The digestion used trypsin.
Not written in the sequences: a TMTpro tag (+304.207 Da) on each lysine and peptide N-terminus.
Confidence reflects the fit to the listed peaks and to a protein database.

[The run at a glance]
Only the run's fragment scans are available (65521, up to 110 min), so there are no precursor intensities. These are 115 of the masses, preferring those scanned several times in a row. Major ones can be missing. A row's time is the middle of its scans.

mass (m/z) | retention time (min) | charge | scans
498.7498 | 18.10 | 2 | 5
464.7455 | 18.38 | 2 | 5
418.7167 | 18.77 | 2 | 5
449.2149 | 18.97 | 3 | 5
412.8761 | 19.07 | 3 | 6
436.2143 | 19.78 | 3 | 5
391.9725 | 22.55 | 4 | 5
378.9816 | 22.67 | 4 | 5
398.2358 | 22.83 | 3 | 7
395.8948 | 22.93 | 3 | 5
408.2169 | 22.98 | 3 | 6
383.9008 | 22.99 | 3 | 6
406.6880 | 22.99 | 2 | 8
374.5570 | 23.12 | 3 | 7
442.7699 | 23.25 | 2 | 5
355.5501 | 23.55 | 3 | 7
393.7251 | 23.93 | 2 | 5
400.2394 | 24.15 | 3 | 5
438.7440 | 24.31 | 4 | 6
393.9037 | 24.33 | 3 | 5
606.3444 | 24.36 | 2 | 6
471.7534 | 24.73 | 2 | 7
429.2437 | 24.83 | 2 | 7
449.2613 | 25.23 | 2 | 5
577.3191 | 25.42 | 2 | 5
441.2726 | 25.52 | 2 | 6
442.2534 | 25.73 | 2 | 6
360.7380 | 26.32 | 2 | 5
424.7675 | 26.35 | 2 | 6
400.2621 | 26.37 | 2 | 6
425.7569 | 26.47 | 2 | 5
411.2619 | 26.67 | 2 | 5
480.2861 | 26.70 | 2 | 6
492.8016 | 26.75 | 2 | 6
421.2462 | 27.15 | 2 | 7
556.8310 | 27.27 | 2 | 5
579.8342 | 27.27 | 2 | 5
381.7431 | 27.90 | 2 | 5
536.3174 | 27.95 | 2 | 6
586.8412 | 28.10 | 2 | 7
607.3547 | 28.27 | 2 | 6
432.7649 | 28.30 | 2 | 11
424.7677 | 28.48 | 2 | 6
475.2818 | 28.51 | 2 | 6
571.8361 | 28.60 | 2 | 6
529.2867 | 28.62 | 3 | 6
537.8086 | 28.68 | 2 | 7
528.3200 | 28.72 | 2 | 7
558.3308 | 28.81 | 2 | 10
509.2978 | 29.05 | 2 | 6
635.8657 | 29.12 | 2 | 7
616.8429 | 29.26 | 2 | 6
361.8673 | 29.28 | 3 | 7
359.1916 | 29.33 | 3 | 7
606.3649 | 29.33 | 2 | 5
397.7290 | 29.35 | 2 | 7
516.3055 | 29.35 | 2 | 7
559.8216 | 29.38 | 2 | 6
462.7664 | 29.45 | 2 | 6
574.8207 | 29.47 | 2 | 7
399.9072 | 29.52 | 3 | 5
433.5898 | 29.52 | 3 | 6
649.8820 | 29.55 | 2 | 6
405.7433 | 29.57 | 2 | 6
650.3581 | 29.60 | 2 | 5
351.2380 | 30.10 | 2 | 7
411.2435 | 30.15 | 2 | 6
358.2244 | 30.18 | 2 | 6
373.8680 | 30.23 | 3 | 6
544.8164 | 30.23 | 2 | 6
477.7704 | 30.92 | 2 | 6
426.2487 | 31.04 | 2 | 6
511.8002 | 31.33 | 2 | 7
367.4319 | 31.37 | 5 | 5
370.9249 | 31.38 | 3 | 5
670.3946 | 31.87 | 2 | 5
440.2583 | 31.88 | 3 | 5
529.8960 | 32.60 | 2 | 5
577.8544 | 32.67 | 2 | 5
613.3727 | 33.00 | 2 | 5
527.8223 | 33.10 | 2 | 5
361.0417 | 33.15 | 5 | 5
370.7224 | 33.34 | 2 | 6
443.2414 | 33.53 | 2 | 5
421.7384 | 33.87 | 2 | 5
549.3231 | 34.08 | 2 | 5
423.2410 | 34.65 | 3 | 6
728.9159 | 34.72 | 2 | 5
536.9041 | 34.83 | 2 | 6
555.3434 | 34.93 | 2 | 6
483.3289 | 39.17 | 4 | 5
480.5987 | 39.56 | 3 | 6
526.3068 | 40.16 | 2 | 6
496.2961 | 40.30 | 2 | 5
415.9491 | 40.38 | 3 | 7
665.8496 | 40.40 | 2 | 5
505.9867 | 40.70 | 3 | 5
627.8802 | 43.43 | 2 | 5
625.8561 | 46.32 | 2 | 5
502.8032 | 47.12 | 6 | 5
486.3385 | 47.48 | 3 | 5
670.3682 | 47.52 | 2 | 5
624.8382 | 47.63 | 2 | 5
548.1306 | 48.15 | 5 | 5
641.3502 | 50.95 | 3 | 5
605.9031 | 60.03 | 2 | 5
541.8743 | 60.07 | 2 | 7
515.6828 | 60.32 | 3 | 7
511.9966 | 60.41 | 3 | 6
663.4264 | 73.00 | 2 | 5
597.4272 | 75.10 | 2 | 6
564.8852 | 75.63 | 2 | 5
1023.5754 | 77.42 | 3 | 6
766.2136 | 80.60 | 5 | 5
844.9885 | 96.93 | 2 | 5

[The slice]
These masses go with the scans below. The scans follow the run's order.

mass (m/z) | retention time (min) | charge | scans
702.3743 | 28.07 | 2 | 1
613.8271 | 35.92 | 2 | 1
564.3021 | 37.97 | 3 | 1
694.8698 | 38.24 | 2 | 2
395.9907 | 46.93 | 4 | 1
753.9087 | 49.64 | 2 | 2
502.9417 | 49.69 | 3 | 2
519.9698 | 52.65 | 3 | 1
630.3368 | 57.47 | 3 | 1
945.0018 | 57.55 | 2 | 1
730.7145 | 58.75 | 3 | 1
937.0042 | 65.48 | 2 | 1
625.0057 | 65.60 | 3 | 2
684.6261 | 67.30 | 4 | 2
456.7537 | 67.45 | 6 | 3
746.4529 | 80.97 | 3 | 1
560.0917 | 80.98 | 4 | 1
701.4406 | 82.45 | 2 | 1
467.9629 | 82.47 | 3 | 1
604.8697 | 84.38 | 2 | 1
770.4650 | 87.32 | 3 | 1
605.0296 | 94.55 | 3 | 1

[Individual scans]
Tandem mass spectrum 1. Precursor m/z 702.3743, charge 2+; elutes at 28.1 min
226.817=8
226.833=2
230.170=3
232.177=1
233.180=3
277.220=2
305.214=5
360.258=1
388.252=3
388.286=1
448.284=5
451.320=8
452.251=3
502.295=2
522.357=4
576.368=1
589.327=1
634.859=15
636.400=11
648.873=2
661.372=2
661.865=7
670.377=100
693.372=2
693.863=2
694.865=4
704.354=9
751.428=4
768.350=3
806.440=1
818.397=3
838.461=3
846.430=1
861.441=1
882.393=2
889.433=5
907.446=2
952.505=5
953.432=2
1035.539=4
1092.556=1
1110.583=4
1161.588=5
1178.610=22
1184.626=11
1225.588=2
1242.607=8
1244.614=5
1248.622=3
What it could be:
#1 M(+15.99)NSDNAK	confident, 99%
Assigned peaks: tag ion at 305.21 | y1 at 451.32 | b1 at 452.25 | b2-CH4SO at 502.30 | y2 at 522.36 | b3-CH4SO at 589.33 | y3 at 636.40 | parent-CH4SO++ at 670.38 | parent-H2O++ at 693.37 | parent-NH3++ at 693.86 | b4-CH4SO at 704.35 | y4 at 751.43 | b4 at 768.35 | b5-CH4SO at 818.40 | y5 at 838.46 | b5 at 882.39 | b6-CH4SO at 889.43 | y6 at 952.51 | b6 at 953.43

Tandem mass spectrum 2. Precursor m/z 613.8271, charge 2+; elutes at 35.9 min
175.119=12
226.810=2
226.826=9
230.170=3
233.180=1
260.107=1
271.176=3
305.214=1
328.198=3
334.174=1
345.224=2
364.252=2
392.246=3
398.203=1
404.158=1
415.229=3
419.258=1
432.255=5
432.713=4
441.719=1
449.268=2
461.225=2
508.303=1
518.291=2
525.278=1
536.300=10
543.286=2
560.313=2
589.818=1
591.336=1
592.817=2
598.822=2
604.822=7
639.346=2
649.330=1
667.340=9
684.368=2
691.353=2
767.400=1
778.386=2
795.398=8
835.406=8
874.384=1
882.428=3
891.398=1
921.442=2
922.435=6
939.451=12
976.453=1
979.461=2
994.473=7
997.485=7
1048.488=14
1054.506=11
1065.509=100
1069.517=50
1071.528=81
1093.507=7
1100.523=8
What it could be:
#1 SGSMQSGLR	confident, 99%
Assigned peaks: y1 at 175.12 | y2-NH3 at 271.18 | tag ion at 305.21 | y3-NH3 at 328.20 | y3 at 345.22 | a1 at 364.25 | b1 at 392.25 | GSMQ internal at 404.16 | y4-NH3 at 415.23 | y4 at 432.26 | b2 at 449.27 | a3 at 508.30 | b3-H2O at 518.29 | b3 at 536.30 | y5-NH3 at 543.29 | y5 at 560.31 | parent-H2O++ at 604.82 | a4 at 639.35 | b4-H2O at 649.33 | b4 at 667.34 | y6 at 691.35 | a5 at 767.40 | y7 at 778.39 | b5 at 795.40 | y8 at 835.41 | b6 at 882.43 | b7-H2O at 921.44 | b7 at 939.45

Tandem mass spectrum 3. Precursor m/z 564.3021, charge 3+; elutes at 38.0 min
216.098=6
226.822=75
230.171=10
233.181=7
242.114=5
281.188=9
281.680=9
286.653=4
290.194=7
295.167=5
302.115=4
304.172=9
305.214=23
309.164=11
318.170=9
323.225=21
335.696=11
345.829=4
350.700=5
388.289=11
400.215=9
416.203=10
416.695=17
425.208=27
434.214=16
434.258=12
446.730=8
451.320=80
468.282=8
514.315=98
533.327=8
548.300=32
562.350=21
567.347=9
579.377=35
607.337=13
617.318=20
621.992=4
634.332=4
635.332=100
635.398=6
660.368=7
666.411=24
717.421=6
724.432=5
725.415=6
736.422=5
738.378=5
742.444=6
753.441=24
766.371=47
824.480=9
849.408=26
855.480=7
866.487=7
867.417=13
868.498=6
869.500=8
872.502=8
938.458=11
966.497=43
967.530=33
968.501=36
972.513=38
What it could be:
#1 ENSMTASSQK	confident, 99%
Assigned peaks: SQ internal at 216.10 | y2-NH3++ at 281.68 | y2++ at 290.19 | tag ion at 305.21 | b1 at 434.26 | y1 at 451.32 | b2 at 548.30 | y2-NH3 at 562.35 | y2 at 579.38 | a3 at 607.34 | b3-H2O at 617.32 | b3 at 635.33 | y3 at 666.41 | y4-NH3 at 736.42 | a4 at 738.38 | y4 at 753.44 | b4 at 766.37 | y5 at 824.48 | b5-H2O at 849.41 | b5 at 867.42 | b6 at 938.46

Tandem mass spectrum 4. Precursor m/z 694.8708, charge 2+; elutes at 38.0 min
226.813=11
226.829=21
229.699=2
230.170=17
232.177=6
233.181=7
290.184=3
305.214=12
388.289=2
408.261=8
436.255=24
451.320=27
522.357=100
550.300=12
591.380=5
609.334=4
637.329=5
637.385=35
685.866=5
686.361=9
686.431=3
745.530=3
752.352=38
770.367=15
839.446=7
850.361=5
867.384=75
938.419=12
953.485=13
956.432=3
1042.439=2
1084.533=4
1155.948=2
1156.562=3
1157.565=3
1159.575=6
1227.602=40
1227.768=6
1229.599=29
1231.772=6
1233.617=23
Against scan 1, the neutral mass is about 15.01 Da lighter. Shared peaks include scan 1's y1 and y2. Shifted by that mass: scan 1's b5 to 867.38, b6 to 938.42.
What it could be:
#1 MNSDN(+0.98)AK	confident, 99%
Assigned peaks: tag ion at 305.21 | a1 at 408.26 | b1 at 436.26 | y1 at 451.32 | y2 at 522.36 | b2 at 550.30 | a3 at 609.33 | b3 at 637.33 | y3 at 637.39 | parent-H2O++ at 685.87 | parent-NH3++ at 686.36 | b4 at 752.35 | y5 at 839.45 | b5-NH3 at 850.36 | b5 at 867.38 | b6 at 938.42 | y6 at 953.49

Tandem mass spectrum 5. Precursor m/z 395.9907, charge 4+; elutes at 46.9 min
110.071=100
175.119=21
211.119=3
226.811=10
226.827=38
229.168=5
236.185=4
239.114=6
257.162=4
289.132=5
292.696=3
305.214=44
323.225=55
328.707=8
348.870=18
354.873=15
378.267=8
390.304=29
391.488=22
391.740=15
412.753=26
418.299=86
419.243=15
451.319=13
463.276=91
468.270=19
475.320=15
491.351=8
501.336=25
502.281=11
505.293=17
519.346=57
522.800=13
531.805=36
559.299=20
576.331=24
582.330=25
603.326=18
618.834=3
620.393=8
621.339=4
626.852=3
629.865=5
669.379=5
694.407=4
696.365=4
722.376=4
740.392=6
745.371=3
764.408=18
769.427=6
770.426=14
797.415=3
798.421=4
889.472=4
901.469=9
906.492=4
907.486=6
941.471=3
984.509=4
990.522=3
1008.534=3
What it could be: not identified

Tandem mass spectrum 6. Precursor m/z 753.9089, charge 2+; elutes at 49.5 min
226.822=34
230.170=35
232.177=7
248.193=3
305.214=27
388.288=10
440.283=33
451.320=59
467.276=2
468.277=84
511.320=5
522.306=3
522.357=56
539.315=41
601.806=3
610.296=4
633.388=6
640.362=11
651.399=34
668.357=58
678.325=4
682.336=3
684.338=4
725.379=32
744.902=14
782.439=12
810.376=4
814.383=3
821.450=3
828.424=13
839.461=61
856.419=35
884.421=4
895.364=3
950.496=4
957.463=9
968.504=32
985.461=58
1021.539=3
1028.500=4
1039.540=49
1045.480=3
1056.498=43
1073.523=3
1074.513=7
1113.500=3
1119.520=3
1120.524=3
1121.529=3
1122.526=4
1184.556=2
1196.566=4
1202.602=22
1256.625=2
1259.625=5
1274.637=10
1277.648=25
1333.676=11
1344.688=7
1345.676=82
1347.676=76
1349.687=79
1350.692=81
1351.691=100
What it could be:
#1 YAEGMEAK	confident, 99%
Assigned peaks: tag ion at 305.21 | a1 at 440.28 | y1 at 451.32 | b1 at 468.28 | a2 at 511.32 | y2 at 522.36 | b2 at 539.32 | y3-H2O at 633.39 | a3 at 640.36 | y3 at 651.40 | b3 at 668.36 | b4 at 725.38 | parent-H2O++ at 744.90 | y4 at 782.44 | y5-H2O at 821.45 | a5 at 828.42 | y5 at 839.46 | b5 at 856.42 | y6-H2O at 950.50 | a6 at 957.46 | y6 at 968.50 | b6 at 985.46 | y7-H2O at 1021.54 | a7 at 1028.50 | y7 at 1039.54 | b7 at 1056.50

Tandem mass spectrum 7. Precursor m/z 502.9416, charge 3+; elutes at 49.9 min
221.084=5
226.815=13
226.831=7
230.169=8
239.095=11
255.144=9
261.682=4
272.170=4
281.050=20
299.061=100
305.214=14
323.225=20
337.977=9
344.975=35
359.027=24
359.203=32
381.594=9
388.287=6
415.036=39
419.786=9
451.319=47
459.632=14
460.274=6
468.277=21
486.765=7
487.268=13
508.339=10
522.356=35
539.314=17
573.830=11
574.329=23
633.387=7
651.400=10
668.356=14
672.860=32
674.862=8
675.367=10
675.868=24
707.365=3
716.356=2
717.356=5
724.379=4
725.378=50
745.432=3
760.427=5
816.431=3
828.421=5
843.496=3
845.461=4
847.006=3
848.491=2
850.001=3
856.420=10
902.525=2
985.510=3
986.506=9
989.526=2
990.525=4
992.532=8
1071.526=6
The same neutral mass as scan 6, at another charge and at about the same time. Recurring here: scan 6's b1, b2, b3, b4, b5, y1, y2 and y3.
What it could be:
#1 YAEGMEAK	confident, 99%
Assigned peaks: y2++ at 261.68 | tag ion at 305.21 | y1 at 451.32 | b1 at 468.28 | y2 at 522.36 | b2 at 539.31 | y3-H2O at 633.39 | y3 at 651.40 | b3 at 668.36 | b4-H2O at 707.37 | b4 at 725.38 | a5 at 828.42 | b5 at 856.42

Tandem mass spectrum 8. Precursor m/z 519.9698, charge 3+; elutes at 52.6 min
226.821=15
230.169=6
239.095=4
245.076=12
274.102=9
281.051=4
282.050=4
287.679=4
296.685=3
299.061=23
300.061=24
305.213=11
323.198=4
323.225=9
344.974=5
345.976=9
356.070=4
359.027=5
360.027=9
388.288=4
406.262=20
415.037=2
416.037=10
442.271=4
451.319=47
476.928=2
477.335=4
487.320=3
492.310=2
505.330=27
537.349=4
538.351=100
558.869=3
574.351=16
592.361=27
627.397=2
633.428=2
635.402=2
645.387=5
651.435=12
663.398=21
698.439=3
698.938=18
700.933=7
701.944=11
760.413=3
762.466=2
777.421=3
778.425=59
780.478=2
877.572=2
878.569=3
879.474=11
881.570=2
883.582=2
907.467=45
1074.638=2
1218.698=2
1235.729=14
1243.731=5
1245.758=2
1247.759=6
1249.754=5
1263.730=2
What it could be:
#1 TVSADELSK	confident, 99%
Assigned peaks: DE internal at 245.08 | SAD internal at 274.10 | tag ion at 305.21 | b1 at 406.26 | y1 at 451.32 | a2 at 477.34 | b2-H2O at 487.32 | b2 at 505.33 | y2 at 538.35 | b3-H2O at 574.35 | b3 at 592.36 | y3-H2O at 633.43 | a4 at 635.40 | b4-H2O at 645.39 | y3 at 651.44 | b4 at 663.40 | b5-H2O at 760.41 | y4-H2O at 762.47 | b5 at 778.43 | y4 at 780.48 | a6 at 879.47 | b6 at 907.47

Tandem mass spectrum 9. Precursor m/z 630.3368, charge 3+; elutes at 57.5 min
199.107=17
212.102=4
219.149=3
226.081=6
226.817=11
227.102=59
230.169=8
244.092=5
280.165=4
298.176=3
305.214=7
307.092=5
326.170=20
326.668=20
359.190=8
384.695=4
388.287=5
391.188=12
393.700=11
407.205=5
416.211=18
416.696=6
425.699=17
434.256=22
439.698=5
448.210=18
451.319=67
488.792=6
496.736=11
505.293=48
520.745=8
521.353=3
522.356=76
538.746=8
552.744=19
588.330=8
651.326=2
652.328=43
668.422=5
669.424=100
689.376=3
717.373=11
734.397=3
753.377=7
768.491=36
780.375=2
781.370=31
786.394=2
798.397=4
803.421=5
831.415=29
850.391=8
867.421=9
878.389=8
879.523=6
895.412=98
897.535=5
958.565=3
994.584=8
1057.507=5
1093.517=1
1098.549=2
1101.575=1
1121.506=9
What it could be:
#1 EAM(+15.99)ENPEVFAK	confident, 99%
Assigned peaks: PE-CO internal at 199.11 | NP internal at 212.10 | EN-H2O internal at 226.08 | PE internal at 227.10 | EN internal at 244.09 | tag ion at 305.21 | PEV internal at 326.17 | b1 at 434.26 | y1 at 451.32 | y6-H2O++ at 488.79 | b2 at 505.29 | y2 at 522.36 | b3-CH4SO at 588.33 | b3 at 652.33 | y3 at 669.42 | b4-CH4SO at 717.37 | a4 at 753.38 | y4 at 768.49 | b4 at 781.37 | b5-CH4SO at 831.42 | a5 at 867.42 | b5-NH3 at 878.39 | y5-H2O at 879.52 | b5 at 895.41 | y5 at 897.54 | y6 at 994.58 | b7-CH4SO at 1057.51 | a7 at 1093.52 | b7 at 1121.51

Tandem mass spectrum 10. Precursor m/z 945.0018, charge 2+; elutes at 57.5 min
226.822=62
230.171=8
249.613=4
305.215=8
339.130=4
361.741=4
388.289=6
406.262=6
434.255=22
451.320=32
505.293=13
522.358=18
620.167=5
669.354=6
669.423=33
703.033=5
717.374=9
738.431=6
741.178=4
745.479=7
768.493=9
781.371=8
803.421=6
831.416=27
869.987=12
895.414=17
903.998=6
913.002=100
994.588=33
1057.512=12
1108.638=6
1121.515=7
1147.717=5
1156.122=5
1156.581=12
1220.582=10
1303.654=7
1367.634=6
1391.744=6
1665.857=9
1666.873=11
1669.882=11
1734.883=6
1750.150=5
The same neutral mass as scan 9, in a different charge state and at about the same time. Recurring here: scan 9's b4, b5, b7, y1, y2, y3, y4 and y6.
What it could be:
#1 EAM(+15.99)ENPEVFAK	confident, 99%
Assigned peaks: tag ion at 305.22 | a1 at 406.26 | b1 at 434.26 | y1 at 451.32 | b2 at 505.29 | y2 at 522.36 | y3 at 669.42 | b4-CH4SO at 717.37 | y4 at 768.49 | b4 at 781.37 | b5-CH4SO at 831.42 | b5 at 895.41 | parent-CH4SO++ at 913.00 | y6 at 994.59 | b7-CH4SO at 1057.51 | y7 at 1108.64 | b7 at 1121.52 | b8-CH4SO at 1156.58 | b8 at 1220.58 | b9-CH4SO at 1303.65 | b9 at 1367.63 | y10-CH4SO at 1391.74

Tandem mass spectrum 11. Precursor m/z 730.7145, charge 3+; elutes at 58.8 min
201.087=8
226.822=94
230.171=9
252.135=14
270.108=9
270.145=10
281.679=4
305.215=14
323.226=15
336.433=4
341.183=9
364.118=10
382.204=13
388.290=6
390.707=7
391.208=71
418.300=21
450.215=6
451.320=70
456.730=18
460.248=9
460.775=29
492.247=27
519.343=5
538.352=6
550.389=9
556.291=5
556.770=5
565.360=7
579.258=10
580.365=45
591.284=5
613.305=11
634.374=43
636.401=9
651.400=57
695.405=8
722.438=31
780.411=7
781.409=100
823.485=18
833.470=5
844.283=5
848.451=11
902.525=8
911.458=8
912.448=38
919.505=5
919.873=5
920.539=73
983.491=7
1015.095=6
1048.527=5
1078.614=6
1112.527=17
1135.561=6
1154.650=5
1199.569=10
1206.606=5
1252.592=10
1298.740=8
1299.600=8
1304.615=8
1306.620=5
What it could be:
#1 ITDM(+15.99)MAESAPTAAEK	confident, 99%
Assigned peaks: AE internal at 201.09 | APT-H2O internal at 252.14 | APT internal at 270.15 | y2-H2O++ at 281.68 | tag ion at 305.22 | APTA internal at 341.18 | TDM(+15.99) internal at 364.12 | b1 at 418.30 | y1 at 451.32 | y6++ at 460.78 | b2 at 519.34 | y2 at 580.37 | b3 at 634.37 | y3 at 651.40 | y4 at 722.44 | b4 at 781.41 | y5 at 823.49 | b5-CH4SO at 848.45 | y6-H2O at 902.53 | b5 at 912.45 | y6 at 920.54 | b6 at 983.49 | b7-CH4SO at 1048.53 | y8 at 1078.61 | b7 at 1112.53 | b8-CH4SO at 1135.56 | b8 at 1199.57 | b9-CH4SO at 1206.61 | b9-H2O at 1252.59

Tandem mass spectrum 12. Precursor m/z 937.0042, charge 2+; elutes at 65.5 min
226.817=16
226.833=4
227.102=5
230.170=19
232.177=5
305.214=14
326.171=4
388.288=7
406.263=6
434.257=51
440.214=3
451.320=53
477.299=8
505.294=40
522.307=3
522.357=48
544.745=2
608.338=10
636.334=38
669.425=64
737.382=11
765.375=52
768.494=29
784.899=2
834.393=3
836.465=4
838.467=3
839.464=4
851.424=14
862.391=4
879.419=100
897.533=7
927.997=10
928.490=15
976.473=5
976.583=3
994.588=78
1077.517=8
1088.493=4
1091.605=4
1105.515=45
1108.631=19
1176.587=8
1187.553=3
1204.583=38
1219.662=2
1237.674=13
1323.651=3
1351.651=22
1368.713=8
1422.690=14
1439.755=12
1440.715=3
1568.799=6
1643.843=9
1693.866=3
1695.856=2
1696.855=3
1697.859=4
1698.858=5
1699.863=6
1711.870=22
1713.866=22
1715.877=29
Against scan 9, this peptide measures about 15.99 Da lighter. The peaks in common include scan 9's b1, b2, y1, y2, y3, y4, y5 and y6. Moved by the same mass: that scan's b3 to 636.33, b4 to 765.38, b5 to 879.42, b7 to 1105.52.
What it could be:
#1 EAMENPEVFAK	confident, 99%
Assigned peaks: PE internal at 227.10 | tag ion at 305.21 | PEV internal at 326.17 | a1 at 406.26 | b1 at 434.26 | NPEV internal at 440.21 | y1 at 451.32 | a2 at 477.30 | b2 at 505.29 | y2 at 522.36 | a3 at 608.34 | b3 at 636.33 | y3 at 669.43 | a4 at 737.38 | b4 at 765.38 | y4 at 768.49 | a5 at 851.42 | b5-NH3 at 862.39 | b5 at 879.42 | y5 at 897.53 | parent-H2O++ at 928.00 | parent-NH3++ at 928.49 | b6 at 976.47 | y6-H2O at 976.58 | y6 at 994.59 | a7 at 1077.52 | b7-NH3 at 1088.49 | y7-NH3 at 1091.61 | b7 at 1105.52 | y7 at 1108.63 | a8 at 1176.59 | b8-NH3 at 1187.55 | b8 at 1204.58 | y8-H2O at 1219.66 | y8 at 1237.67 | a9 at 1323.65 | b9 at 1351.65 | y9 at 1368.71 | b10 at 1422.69 | y10 at 1439.76

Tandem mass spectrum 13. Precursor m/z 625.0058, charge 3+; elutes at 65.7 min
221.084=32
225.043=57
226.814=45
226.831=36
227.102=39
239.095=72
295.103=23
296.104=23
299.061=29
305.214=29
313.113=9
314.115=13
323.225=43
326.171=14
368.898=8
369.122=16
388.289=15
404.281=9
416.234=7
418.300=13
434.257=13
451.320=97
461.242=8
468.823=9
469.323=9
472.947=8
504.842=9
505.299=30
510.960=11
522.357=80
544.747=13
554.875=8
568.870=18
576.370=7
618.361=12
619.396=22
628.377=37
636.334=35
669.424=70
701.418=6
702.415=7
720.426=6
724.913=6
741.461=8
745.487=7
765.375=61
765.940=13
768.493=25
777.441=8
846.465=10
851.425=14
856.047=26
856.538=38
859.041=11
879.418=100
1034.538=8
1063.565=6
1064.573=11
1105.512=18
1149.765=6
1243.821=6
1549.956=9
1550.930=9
The same neutral mass as scan 12, in a different charge state and at about the same time. The peaks in common include that scan's b3, b4, b5, b7, y1, y2, y3 and y4.
What it could be:
#1 EAMENPEVFAK	confident, 99%
Assigned peaks: tag ion at 305.21 | PEV internal at 326.17 | b1 at 434.26 | y1 at 451.32 | b2 at 505.30 | y2 at 522.36 | b3 at 636.33 | y3 at 669.42 | b4 at 765.38 | y4 at 768.49 | a5 at 851.43 | b5 at 879.42 | b7 at 1105.51

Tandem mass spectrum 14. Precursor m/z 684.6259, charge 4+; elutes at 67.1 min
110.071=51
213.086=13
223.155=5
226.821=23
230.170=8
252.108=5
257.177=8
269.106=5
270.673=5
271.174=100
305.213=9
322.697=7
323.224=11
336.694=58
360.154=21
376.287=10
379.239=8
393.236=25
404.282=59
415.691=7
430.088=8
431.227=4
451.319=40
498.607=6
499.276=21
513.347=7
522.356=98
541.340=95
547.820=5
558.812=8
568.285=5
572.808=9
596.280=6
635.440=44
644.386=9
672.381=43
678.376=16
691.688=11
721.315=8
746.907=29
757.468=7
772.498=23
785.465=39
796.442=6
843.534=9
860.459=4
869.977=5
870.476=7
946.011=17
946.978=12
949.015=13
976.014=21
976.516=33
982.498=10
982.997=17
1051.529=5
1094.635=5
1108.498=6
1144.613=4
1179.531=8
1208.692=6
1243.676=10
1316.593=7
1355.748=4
What it could be:
#1 VHMLPDFVHFNHNAHIAK	confident, 99%
Assigned peaks: imm H at 110.07 | PD internal at 213.09 | NH internal at 252.11 | HM internal at 269.11 | b2++ at 271.17 | tag ion at 305.21 | b3++ at 336.69 | PDF internal at 360.15 | a1 at 376.29 | b4++ at 393.24 | b1 at 404.28 | y1 at 451.32 | b6++ at 499.28 | a2 at 513.35 | y2 at 522.36 | b2 at 541.34 | y7++ at 547.82 | b7++ at 572.81 | PDFVH internal at 596.28 | y3 at 635.44 | a3 at 644.39 | b3 at 672.38 | y9++ at 678.38 | y10++ at 746.91 | a4 at 757.47 | y4 at 772.50 | b4 at 785.47 | y11++ at 796.44 | y5 at 843.53 | y12++ at 869.98 | y12++ isotope at 870.48 | b13++ at 946.98 | y14++ at 976.01 | y14++ isotope at 976.52 | b14++ at 982.50 | b14++ isotope at 983.00 | y7 at 1094.64 | b7 at 1144.61 | b8 at 1243.68 | y9 at 1355.75

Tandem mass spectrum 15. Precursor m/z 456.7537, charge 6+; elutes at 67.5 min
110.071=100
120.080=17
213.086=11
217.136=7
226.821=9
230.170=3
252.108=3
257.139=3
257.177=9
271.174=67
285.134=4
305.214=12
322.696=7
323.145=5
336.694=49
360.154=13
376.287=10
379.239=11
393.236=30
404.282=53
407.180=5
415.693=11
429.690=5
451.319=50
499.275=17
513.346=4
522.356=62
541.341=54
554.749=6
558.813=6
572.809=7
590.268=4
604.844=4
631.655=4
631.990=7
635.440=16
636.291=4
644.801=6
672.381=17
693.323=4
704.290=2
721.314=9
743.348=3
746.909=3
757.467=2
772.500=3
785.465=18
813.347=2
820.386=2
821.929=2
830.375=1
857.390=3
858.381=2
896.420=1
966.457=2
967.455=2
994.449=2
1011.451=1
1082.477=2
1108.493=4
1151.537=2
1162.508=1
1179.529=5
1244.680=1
Same neutral mass as scan 14, at another charge and at about the same time. The peaks in common include scan 14's b4++, b6++, b7++, y1, y2, y3, y4 and y10++.
What it could be:
#1 VHMLPDFVHFNHNAHIAK	confident, 99%
Assigned peaks: imm H at 110.07 | imm F at 120.08 | PD internal at 213.09 | NH internal at 252.11 | HF-CO internal at 257.14 | b2++ at 271.17 | HF internal at 285.13 | tag ion at 305.21 | HNA internal at 323.15 | b3++ at 336.69 | PDF internal at 360.15 | a1 at 376.29 | b4++ at 393.24 | b1 at 404.28 | y1 at 451.32 | b6++ at 499.28 | a2 at 513.35 | y2 at 522.36 | b2 at 541.34 | b7++ at 572.81 | y8++ at 604.84 | b13+++ at 631.66 | b13+++ isotope at 631.99 | y3 at 635.44 | b3 at 672.38 | PDFVHF internal at 743.35 | y10++ at 746.91 | a4 at 757.47 | y4 at 772.50 | b4 at 785.47

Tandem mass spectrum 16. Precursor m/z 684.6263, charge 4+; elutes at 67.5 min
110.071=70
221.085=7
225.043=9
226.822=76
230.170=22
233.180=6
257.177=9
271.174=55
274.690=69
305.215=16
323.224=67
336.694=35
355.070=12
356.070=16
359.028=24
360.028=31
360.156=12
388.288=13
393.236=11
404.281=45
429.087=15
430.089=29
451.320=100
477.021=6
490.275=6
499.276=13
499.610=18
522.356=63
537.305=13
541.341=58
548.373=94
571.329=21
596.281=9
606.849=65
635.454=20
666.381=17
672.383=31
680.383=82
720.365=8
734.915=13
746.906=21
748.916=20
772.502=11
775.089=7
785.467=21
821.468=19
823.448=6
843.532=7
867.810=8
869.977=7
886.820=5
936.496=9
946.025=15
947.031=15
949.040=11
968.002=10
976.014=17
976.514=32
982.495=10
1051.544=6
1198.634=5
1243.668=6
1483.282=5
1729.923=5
The same precursor as scan 14 and at about the same time. Recurring here: that scan's b14++, y1, y2, y4, y5, y10++, y12++ and y14++.
What it could be:
#1 VHMLPDFVHFNHNAHIAK	confident, 99%
Assigned peaks: imm H at 110.07 | b2++ at 271.17 | tag ion at 305.22 | b3++ at 336.69 | PDF internal at 360.16 | b4++ at 393.24 | b1 at 404.28 | y1 at 451.32 | b6-H2O++ at 490.28 | b6++ at 499.28 | y2 at 522.36 | b2 at 541.34 | PDFVH internal at 596.28 | b3 at 672.38 | y10++ at 746.91 | y4 at 772.50 | b4 at 785.47 | y5 at 843.53 | y12++ at 869.98 | y14++ at 976.01 | y14++ isotope at 976.51 | b14++ at 982.50

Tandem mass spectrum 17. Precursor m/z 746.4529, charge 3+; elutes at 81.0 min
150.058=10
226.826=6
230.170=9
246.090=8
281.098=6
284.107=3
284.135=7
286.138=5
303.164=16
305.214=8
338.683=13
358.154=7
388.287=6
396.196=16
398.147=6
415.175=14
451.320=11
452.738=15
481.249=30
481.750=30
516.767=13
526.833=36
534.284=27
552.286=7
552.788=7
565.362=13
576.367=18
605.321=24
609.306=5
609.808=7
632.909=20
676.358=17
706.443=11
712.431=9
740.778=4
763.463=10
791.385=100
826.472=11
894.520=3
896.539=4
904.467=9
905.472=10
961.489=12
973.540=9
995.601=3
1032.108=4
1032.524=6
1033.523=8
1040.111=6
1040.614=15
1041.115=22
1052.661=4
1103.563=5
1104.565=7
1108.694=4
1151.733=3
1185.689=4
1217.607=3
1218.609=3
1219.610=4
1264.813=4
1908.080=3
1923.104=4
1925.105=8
What it could be:
#1 LKSDVLFNFNK	confident, 99%
Assigned peaks: tag ion at 305.21 | y1 at 451.32 | b4++ at 526.83 | y2 at 565.36 | b5++ at 576.37 | b6++ at 632.91 | b7++ at 706.44 | y3 at 712.43 | parent-NH3+++ at 740.78 | b8++ at 763.46 | y4 at 826.47 | y5 at 973.54 | b4 at 1052.66 | b5 at 1151.73 | y7 at 1185.69 | b6 at 1264.81

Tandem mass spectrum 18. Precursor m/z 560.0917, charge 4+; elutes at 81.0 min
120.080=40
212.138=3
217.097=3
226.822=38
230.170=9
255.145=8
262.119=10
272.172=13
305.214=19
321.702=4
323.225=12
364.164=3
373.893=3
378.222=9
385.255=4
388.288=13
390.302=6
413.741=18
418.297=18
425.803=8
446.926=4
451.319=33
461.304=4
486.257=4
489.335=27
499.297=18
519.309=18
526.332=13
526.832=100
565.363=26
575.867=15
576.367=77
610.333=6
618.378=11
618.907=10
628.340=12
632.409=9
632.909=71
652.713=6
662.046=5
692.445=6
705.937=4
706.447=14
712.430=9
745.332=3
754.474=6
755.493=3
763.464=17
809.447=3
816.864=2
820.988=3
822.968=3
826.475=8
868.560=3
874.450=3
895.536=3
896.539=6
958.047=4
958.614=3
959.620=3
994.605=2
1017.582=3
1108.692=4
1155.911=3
The same neutral mass as scan 17, at another charge and at about the same time. The peaks in common include that scan's b5++, b6++, b7++, b8++, y1, y2, y3 and y4.
What it could be:
#1 LKSDVLFNFNK	confident, 99%
Assigned peaks: imm F at 120.08 | FN internal at 262.12 | tag ion at 305.21 | a1 at 390.30 | y4++ at 413.74 | b1 at 418.30 | b2++ at 425.80 | y1 at 451.32 | b4++ at 526.83 | y2 at 565.36 | b5++ at 576.37 | b6++ at 632.91 | b7++ at 706.45 | y3 at 712.43 | b8++ at 763.46 | y4-NH3 at 809.45 | y4 at 826.48

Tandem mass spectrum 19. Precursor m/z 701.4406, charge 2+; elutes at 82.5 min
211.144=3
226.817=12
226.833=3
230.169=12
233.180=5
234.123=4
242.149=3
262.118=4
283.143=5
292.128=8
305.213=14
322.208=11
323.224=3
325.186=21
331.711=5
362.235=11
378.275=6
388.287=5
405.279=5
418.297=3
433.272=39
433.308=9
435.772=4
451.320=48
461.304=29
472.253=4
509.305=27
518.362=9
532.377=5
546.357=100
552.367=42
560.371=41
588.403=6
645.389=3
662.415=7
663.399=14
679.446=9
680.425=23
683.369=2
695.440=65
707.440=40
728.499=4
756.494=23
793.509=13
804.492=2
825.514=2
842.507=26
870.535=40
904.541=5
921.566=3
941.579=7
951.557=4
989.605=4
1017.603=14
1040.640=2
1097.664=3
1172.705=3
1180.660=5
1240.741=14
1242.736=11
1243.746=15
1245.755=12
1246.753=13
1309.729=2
What it could be:
#1 GVVFPFK	confident, 99%
Assigned peaks: tag ion at 305.21 | b1 at 362.24 | a2 at 433.31 | y1 at 451.32 | b2 at 461.30 | a3 at 532.38 | b3 at 560.37 | a4 at 679.45 | y3 at 695.44 | b4 at 707.44 | b5 at 804.49 | y4 at 842.51 | y5 at 941.58 | b6 at 951.56 | y6 at 1040.64
Probably co-isolated: QLPLNFYQIQTK, 3+, precursor 701.08. Ions: b2 at 546.36 | y2 at 552.37 | y3 at 680.43 | b4 at 756.49 | y4 at 793.51 | b5 at 870.54 | y5 at 921.57 | b6 at 1017.60 | b7 at 1180.66

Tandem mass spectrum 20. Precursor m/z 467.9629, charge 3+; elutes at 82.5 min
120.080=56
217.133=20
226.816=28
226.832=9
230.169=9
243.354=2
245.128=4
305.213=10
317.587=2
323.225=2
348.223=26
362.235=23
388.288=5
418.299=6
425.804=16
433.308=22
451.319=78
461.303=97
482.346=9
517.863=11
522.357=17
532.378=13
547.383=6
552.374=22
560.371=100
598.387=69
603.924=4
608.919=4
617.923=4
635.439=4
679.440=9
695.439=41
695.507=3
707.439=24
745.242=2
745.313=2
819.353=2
Same neutral mass as scan 19, in a different charge state and at about the same time. The peaks in common include that scan's b1, b2, b3, b4, y1 and y3.
What it could be:
#1 GVVFPFK	confident, 98%
Assigned peaks: imm F at 120.08 | FP-CO internal at 217.13 | FP internal at 245.13 | tag ion at 305.21 | y3++ at 348.22 | b1 at 362.24 | a2 at 433.31 | y1 at 451.32 | b2 at 461.30 | a3 at 532.38 | b3 at 560.37 | y2 at 598.39 | a4 at 679.44 | y3 at 695.44 | b4 at 707.44

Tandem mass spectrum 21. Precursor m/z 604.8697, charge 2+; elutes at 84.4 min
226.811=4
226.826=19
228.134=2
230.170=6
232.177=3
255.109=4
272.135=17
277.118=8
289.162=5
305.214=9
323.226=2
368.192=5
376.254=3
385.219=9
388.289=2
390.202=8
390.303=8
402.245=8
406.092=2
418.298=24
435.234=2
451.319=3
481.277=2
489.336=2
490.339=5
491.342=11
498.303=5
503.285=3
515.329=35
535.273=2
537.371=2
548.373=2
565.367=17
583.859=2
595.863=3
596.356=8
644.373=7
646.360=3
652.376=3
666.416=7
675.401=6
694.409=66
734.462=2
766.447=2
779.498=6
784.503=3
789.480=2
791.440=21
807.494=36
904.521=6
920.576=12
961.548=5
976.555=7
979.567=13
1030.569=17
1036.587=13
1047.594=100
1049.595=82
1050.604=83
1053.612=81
What it could be:
#1 LFEILNR	probable, 95%
Assigned peaks: y2-NH3 at 272.14 | y2 at 289.16 | tag ion at 305.21 | y3-NH3 at 385.22 | FEI internal at 390.20 | a1 at 390.30 | y3 at 402.25 | b1 at 418.30 | y4-NH3 at 498.30 | FEIL internal at 503.29 | y4 at 515.33 | a2 at 537.37 | b2 at 565.37 | parent-H2O++ at 595.86 | parent-NH3++ at 596.36 | y5 at 644.37 | a3 at 666.42 | b3 at 694.41 | a4 at 779.50 | b4-H2O at 789.48 | y6 at 791.44 | b4 at 807.49 | b5 at 920.58

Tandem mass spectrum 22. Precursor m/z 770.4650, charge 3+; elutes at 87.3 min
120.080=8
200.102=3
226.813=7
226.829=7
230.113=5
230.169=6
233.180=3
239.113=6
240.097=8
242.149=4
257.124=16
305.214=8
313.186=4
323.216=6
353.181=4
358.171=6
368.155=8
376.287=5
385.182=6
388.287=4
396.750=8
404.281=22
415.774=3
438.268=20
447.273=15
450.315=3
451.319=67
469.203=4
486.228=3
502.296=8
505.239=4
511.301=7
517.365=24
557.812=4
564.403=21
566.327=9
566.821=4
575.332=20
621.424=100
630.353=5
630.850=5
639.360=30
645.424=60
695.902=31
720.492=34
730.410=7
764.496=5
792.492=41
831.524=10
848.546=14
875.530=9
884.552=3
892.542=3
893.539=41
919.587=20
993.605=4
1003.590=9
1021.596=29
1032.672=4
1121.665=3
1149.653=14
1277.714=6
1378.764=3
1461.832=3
What it could be:
#1 VLQFTQQQLAQVGIK	confident, 99%
Assigned peaks: imm F at 120.08 | AQ internal at 200.10 | TQ internal at 230.11 | LQ internal at 242.15 | QQ internal at 257.12 | tag ion at 305.21 | QLA internal at 313.19 | TQQ internal at 358.17 | a1 at 376.29 | QQQ internal at 385.18 | b1 at 404.28 | y1 at 451.32 | TQQQ internal at 486.23 | QFTQ internal at 505.24 | b2 at 517.37 | y2 at 564.40 | y3 at 621.42 | b3 at 645.42 | y4 at 720.49 | a4 at 764.50 | b4 at 792.49 | y5-NH3 at 831.52 | y5 at 848.55 | b5-H2O at 875.53 | b5 at 893.54 | y6 at 919.59 | a6 at 993.61 | b6-H2O at 1003.59 | b6 at 1021.60 | y7 at 1032.67 | a7 at 1121.67 | b7 at 1149.65 | b8 at 1277.71 | b10 at 1461.83

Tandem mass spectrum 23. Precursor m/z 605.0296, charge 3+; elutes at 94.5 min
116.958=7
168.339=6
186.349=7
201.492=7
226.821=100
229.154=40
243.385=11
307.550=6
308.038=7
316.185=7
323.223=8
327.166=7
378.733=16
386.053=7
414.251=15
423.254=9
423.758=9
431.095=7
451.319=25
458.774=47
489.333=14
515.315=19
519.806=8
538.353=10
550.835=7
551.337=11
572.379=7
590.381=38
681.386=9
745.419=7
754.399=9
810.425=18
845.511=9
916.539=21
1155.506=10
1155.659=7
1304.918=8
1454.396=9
What it could be:
#1 ALTPSAALAAVVGASPL	probable, 90%
Assigned peaks: y2 at 229.15 | y3 at 316.19 | PSAA internal at 327.17 | b2 at 489.33 | b3 at 590.38 | b7 at 916.54

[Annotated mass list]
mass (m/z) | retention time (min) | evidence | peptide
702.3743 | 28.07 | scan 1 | M(+15.99)NSDNAK
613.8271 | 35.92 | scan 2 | SGSMQSGLR
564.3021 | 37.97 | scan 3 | ENSMTASSQK
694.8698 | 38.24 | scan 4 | MNSDN(+0.98)AK
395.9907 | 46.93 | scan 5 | unknown
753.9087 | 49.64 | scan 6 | YAEGMEAK
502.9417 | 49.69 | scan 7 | YAEGMEAK
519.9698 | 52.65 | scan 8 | TVSADELSK
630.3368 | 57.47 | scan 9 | EAM(+15.99)ENPEVFAK
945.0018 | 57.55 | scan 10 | EAM(+15.99)ENPEVFAK
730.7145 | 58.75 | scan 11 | ITDM(+15.99)MAESAPTAAEK
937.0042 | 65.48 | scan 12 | EAMENPEVFAK
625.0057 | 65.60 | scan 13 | EAMENPEVFAK
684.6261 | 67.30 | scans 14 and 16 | VHMLPDFVHFNHNAHIAK
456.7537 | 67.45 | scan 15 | VHMLPDFVHFNHNAHIAK
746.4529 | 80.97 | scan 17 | LKSDVLFNFNK
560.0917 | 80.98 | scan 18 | LKSDVLFNFNK
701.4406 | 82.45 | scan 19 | GVVFPFK
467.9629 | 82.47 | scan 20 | GVVFPFK
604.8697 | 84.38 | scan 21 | LFEILNR
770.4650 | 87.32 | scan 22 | VLQFTQQQLAQVGIK
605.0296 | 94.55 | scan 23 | ALTPSAALAAVVGASPL